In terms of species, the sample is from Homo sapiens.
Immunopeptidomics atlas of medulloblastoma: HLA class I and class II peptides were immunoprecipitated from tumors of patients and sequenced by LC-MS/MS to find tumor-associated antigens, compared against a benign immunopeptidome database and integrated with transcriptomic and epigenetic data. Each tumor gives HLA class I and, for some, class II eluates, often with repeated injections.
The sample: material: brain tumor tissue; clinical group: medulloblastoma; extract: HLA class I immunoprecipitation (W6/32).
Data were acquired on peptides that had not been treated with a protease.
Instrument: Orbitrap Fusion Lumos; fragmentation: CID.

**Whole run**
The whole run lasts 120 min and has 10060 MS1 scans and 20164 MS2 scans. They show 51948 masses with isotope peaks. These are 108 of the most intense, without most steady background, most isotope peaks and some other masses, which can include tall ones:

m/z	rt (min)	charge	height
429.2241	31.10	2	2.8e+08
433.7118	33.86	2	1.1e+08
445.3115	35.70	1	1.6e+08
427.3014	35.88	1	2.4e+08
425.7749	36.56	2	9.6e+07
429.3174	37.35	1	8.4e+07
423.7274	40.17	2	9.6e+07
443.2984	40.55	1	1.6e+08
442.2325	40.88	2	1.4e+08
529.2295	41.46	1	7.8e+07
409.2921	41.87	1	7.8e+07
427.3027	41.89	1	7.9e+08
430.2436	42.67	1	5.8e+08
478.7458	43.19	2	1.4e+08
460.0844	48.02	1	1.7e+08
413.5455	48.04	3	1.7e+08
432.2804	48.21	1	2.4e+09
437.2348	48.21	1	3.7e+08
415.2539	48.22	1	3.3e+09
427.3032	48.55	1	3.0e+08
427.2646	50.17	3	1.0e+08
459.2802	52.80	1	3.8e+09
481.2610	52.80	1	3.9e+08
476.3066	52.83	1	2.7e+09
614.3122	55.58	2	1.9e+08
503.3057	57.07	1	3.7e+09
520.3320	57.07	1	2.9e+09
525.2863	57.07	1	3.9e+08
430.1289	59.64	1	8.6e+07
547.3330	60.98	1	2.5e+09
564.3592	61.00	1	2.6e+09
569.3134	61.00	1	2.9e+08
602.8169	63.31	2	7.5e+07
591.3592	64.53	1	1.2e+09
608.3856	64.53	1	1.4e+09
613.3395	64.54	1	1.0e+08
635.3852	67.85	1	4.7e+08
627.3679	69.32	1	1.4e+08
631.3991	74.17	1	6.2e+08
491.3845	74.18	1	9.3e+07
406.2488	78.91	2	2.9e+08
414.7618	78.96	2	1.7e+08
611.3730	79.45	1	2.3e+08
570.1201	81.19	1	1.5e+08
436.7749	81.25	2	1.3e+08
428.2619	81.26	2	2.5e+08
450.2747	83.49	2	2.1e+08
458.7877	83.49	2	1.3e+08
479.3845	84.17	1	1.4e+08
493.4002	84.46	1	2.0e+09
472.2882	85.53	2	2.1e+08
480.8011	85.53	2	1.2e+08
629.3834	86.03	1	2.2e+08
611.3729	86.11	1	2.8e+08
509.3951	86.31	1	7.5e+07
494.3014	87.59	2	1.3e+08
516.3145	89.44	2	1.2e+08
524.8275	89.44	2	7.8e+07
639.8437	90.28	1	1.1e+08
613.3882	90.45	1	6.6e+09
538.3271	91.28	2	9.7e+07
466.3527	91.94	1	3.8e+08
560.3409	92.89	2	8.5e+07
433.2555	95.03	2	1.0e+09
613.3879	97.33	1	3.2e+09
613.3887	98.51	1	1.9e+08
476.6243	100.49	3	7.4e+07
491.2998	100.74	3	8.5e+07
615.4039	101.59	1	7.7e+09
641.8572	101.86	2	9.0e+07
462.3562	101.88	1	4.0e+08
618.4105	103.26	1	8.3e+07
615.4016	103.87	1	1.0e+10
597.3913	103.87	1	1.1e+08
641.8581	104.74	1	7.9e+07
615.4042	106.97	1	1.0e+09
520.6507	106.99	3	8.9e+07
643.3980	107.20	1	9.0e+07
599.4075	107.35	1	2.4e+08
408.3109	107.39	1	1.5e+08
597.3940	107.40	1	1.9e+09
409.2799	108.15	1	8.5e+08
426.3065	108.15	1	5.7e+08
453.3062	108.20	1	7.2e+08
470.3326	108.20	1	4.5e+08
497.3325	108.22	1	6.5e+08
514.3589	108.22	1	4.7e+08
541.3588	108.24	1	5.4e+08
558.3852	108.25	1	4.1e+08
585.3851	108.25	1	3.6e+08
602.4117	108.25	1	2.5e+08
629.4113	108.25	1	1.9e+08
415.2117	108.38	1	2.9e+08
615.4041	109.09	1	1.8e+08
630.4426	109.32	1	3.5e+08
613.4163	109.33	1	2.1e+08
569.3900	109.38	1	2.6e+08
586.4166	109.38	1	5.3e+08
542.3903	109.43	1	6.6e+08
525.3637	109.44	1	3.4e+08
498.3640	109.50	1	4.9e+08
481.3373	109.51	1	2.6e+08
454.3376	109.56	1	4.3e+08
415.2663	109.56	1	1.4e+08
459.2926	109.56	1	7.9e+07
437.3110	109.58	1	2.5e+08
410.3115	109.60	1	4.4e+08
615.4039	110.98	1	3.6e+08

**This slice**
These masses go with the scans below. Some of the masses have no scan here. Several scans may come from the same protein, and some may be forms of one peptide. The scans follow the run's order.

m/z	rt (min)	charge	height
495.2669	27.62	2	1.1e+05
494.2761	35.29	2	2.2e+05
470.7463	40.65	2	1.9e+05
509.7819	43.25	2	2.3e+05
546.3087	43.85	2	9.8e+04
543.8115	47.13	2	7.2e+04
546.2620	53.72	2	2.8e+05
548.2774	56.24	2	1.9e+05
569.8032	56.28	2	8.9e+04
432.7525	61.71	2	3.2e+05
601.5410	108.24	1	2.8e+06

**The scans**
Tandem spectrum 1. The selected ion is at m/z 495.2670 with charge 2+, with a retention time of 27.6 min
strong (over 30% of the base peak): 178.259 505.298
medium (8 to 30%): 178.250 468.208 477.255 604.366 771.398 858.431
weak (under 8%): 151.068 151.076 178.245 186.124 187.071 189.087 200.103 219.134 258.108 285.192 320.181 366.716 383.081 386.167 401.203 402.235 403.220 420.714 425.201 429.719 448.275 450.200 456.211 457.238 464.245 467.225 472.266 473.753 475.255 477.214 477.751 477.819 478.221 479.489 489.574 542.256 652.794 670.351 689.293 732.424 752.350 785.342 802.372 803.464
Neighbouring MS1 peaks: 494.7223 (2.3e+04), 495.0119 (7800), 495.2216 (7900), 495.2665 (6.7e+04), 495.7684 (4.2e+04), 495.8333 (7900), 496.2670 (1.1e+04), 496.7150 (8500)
Likeliest peptide: GEAQVGKTSL [0.99]
From: Mitochondrial Rho GTPase 2 (RHOT2, Q8IXI1)
Interpreted peaks:
- 505.298: y5
- 604.366: y6
- 858.431: b9
- 468.208: b5-NH3
- 771.398: b8
- 420.714: b9-H2O²⁺
- 258.108: b3
- 670.351: b7
- 187.071: b2
- 386.167: b4
- 467.225: b5-H2O
- 219.134: y2
- 429.719: b9²⁺
- 402.235: y8²⁺
- 803.464: y8
- 320.181: y3
- 732.424: y7
- 448.275: y4
- 285.192: internal VGK
- 542.256: b6
- 366.716: y7²⁺

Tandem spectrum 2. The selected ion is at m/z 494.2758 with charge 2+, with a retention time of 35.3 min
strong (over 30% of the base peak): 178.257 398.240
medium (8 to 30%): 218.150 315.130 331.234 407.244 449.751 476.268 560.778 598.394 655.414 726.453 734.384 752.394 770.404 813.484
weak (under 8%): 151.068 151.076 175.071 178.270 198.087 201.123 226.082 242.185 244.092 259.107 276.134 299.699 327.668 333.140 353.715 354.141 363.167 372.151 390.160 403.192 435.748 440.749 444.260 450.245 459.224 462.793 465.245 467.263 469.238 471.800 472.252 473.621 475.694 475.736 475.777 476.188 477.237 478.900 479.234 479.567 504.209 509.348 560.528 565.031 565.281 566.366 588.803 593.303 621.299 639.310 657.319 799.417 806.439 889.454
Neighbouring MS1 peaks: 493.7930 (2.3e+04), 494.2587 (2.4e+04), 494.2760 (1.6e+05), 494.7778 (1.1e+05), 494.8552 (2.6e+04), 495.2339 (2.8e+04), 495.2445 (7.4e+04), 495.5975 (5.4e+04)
Likeliest peptide: SSSAGPGLLKA [0.99]
From: Keratin, type II cytoskeletal 7 (KRT7, P08729) (or a close relative)
Interpreted peaks:
- 398.240: y9-H2O²⁺
- 770.404: b9
- 813.484: y9
- 655.414: y7
- 449.751: b10²⁺
- 331.234: y3
- 407.244: y9²⁺
- 752.394: b9-H2O
- 218.150: y2
- 598.394: y6
- 315.130: b4-H2O
- 726.453: y8
- 657.319: b8
- 639.310: b8-H2O
- 175.071: b2
- 390.160: b5
- 299.699: y6²⁺
- 244.092: b3-H2O
- 372.151: b5-H2O
- 333.140: b4
- 509.348: internal PGLLK
- 242.185: internal LK
- 440.749: b10-H2O²⁺
- 201.123: y2-NH3

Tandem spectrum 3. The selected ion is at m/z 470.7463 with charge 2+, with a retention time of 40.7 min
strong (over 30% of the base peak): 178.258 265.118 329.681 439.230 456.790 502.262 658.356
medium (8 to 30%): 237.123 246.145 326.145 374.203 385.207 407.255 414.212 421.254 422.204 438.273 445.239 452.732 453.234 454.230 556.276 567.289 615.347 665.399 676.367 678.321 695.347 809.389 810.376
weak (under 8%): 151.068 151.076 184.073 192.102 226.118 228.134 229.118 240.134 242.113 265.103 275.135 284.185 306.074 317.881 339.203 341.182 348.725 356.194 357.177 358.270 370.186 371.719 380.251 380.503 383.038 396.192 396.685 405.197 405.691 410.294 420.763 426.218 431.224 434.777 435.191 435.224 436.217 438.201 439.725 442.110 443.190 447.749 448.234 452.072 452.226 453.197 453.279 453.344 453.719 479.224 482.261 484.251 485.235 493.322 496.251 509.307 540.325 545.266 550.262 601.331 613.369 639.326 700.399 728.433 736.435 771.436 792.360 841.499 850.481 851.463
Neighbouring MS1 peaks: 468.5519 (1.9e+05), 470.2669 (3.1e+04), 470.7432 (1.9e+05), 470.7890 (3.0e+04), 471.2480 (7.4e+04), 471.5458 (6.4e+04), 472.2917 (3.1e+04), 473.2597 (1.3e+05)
Likeliest peptide: PGGNLGAQNL [0.99]
From: Parkinson disease protein 7 (PARK7, Q99497)
Interpreted peaks:
- 502.262: y5
- 439.230: b5
- 695.347: b8
- 374.203: y3
- 567.289: b7
- 246.145: y2
- 615.347: y6
- 326.145: b4
- 422.204: b5-NH3
- 809.389: b9
- 678.321: b8-NH3
- 445.239: y4
- 550.262: b7-NH3
- 485.235: y5-NH3
- 496.251: b6
- 357.177: y3-NH3
- 479.224: b6-NH3
- 229.118: y2-NH3
- 792.360: b9-NH3
- 356.194: y3-H2O
- 228.134: y2-H2O

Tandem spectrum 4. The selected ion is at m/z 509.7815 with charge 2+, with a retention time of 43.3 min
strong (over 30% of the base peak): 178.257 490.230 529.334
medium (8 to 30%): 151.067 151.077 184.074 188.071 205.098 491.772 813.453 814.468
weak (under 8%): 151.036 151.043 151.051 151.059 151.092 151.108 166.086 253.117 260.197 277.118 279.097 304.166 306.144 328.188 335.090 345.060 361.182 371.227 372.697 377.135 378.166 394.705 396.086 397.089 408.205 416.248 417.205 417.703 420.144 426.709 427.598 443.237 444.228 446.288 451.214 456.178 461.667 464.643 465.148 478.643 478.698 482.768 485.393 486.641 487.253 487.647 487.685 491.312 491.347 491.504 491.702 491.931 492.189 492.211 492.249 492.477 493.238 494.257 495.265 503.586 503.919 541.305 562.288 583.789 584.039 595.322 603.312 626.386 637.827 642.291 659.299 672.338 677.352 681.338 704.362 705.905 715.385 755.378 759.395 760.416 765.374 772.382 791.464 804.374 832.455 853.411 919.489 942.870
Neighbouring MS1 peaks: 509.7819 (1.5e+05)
Likeliest peptide: VSKTLPSTW [0.99]
From: Clathrin interactor 1 (CLINT1, Q14677)
Interpreted peaks:
- 490.230: y4
- 529.334: b5
- 814.468: b8
- 205.098: y1
- 832.455: y7
- 603.312: y5
- 919.489: y8
- 416.248: b4
- 704.362: y6
- 626.386: b6
- 306.144: y2

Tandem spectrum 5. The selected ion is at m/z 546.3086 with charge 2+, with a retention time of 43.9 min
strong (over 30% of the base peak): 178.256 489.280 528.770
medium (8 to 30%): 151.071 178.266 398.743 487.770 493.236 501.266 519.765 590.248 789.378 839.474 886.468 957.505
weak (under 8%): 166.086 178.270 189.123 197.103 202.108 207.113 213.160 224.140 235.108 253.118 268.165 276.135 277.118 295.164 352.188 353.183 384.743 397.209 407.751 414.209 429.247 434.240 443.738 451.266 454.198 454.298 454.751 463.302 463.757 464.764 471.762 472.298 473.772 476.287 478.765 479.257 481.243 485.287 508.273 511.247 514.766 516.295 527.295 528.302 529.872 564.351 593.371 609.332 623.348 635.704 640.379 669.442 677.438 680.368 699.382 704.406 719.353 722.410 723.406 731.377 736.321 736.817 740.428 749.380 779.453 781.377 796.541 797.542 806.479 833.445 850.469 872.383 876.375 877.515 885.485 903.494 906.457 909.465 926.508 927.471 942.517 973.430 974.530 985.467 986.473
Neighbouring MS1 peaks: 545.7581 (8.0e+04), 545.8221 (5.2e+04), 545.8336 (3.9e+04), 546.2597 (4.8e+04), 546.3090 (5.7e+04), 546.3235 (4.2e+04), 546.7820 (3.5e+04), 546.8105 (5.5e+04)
Likeliest peptide: QLQEKIYAV [0.99]
From: Integrin alpha-D (ITGAD, Q13349)
Interpreted peaks:
- 487.770: b8²⁺
- 957.505: b8-NH3
- 886.468: b7-NH3
- 481.243: b4-H2O
- 723.406: b6-NH3
- 850.469: y7
- 479.257: b8-NH3²⁺
- 903.494: b7
- 704.406: y6-H2O
- 189.123: y2
- 722.410: y6
- 974.530: b8
- 443.738: b7-NH3²⁺
- 473.772: y8-NH3²⁺
- 593.371: y5
- 740.428: b6
- 353.183: b3-NH3
- 224.140: b2-H2O
- 609.332: b5-H2O
- 885.485: b7-H2O
- 478.765: b8-H2O²⁺
- 833.445: y7-NH3
- 352.188: y3

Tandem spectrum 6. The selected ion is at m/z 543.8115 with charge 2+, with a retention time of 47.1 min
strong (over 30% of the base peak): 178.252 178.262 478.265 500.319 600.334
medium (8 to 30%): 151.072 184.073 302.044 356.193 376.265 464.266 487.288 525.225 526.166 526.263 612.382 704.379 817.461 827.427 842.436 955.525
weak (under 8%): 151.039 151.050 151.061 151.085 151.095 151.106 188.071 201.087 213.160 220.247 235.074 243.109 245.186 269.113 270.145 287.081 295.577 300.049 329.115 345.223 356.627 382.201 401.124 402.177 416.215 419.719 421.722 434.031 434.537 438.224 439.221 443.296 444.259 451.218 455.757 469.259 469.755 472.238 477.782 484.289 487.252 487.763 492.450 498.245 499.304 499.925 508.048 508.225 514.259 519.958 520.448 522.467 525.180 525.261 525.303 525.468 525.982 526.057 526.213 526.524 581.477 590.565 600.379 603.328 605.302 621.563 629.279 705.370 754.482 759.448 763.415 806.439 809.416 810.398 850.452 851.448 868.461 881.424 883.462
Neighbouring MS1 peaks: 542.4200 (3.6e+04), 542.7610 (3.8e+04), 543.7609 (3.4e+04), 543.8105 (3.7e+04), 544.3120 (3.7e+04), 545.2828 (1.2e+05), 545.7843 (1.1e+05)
Likeliest peptide: KESAAINQIL [0.65]
From: Lymphoid enhancer-binding factor 1 (LEF1, Q9UJU2) (or a close relative), if the peptide is right
Interpreted peaks:
- 600.334: b6
- 478.265: b9²⁺
- 842.436: b8
- 487.288: y4
- 955.525: b9
- 421.722: b8²⁺
- 487.252: b5
- 245.186: y2
- 469.755: b9-NH3²⁺
- 469.259: b9-H2O²⁺
- 416.215: b4

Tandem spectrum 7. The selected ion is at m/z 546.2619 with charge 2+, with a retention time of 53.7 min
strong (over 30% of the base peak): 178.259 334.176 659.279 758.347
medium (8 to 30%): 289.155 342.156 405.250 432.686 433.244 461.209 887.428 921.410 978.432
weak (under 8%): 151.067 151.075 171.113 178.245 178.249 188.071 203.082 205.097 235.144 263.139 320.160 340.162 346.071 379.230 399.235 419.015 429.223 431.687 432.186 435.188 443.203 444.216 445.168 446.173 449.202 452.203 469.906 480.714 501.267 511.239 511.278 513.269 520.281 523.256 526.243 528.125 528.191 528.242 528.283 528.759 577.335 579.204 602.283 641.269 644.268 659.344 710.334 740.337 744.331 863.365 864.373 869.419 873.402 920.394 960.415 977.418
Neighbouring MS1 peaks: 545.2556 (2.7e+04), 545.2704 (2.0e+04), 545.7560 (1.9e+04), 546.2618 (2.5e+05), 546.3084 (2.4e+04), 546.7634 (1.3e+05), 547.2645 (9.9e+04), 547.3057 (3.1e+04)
Likeliest peptide: IGYVDTTHW [0.99]
From: Bombesin receptor-activated protein C6orf89 (C6orf89, Q6UWU4)
Interpreted peaks:
- 659.279: y5
- 758.347: y6
- 334.176: b3
- 921.410: y7
- 978.432: y8
- 405.250: a4
- 887.428: b8
- 461.209: y7²⁺
- 433.244: b4
- 342.156: y2
- 641.269: y5-H2O
- 235.144: internal YV-CO
- 443.203: y3
- 263.139: internal YV
- 320.160: internal GYV
- 205.097: y1
- 452.203: y7-H2O²⁺
- 740.337: y6-H2O
- 340.162: internal TTH
- 960.415: y8-H2O
- 171.113: b2
- 435.188: internal GYVD
- 869.419: b8-H2O
- 444.216: b8²⁺
- 526.243: y4-H2O
- 480.714: y8-H2O²⁺

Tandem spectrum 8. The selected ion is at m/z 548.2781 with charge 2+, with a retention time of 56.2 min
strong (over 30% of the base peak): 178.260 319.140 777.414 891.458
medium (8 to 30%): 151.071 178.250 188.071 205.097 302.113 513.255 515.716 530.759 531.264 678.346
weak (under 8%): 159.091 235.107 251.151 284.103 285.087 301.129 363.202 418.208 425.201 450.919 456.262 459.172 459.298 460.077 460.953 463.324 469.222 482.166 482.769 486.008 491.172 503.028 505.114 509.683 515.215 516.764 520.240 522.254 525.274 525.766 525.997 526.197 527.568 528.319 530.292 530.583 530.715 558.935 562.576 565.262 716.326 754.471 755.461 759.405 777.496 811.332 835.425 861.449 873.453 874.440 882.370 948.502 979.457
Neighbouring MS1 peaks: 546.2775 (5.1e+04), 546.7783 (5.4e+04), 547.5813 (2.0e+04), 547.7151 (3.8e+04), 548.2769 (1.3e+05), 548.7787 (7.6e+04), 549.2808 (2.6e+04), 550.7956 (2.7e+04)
Likeliest peptide: FSKSDLVNW [0.99]
From: Nardilysin (NRDC, O43847)
Interpreted peaks:
- 777.414: b7
- 891.458: b8
- 319.140: y2
- 302.113: y2-NH3
- 678.346: b6
- 205.097: y1
- 861.449: y7
- 418.208: y3
- 565.262: b5
- 363.202: b3
- 759.405: b7-H2O
- 301.129: y2-H2O
- 716.326: y6-NH3
- 235.107: b2
- 873.453: b8-H2O
- 159.091: imm W

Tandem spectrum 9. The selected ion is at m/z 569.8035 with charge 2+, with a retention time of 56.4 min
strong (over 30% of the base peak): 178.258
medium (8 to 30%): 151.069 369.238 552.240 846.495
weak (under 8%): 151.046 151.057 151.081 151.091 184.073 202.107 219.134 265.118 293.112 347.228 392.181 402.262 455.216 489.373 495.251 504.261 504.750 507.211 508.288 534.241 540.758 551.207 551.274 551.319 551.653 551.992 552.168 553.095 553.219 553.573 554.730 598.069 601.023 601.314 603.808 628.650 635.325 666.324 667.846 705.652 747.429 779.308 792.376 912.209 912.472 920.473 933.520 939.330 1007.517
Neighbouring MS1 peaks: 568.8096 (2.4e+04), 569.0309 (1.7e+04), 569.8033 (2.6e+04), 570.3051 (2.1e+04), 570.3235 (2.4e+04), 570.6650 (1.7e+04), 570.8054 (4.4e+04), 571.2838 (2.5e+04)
Likeliest peptide: YEVDATLKSL [0.99]
From: Collagen alpha-2(I) chain (COL1A2, P08123)
Interpreted peaks:
- 846.495: y8
- 293.112: b2
- 747.429: y7
- 920.473: b8
- 792.376: b7
- 219.134: y2
- 265.118: a2
- 347.228: y3
- 507.211: b4
- 1007.517: b9
- 504.261: b9²⁺
- 495.251: b9-H2O²⁺
- 392.181: b3

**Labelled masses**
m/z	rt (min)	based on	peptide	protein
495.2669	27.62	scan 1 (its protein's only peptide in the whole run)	GEAQVGKTSL	RHOT2 (rests on one peptide)
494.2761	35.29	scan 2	SSSAGPGLLKA	KRT7 (or a close relative)
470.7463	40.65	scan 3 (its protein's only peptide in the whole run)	PGGNLGAQNL	PARK7 (rests on one peptide)
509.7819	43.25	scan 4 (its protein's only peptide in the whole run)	VSKTLPSTW	CLINT1 (rests on one peptide)
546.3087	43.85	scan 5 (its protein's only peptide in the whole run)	QLQEKIYAV	ITGAD (rests on one peptide)
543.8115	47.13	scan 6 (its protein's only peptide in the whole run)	KESAAINQIL (uncertain)	LEF1 (or a close relative), if the peptide is right (rests on one peptide)
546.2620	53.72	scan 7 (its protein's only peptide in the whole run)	IGYVDTTHW	C6orf89 (rests on one peptide)
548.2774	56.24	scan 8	FSKSDLVNW	NRDC
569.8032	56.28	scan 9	YEVDATLKSL	COL1A2
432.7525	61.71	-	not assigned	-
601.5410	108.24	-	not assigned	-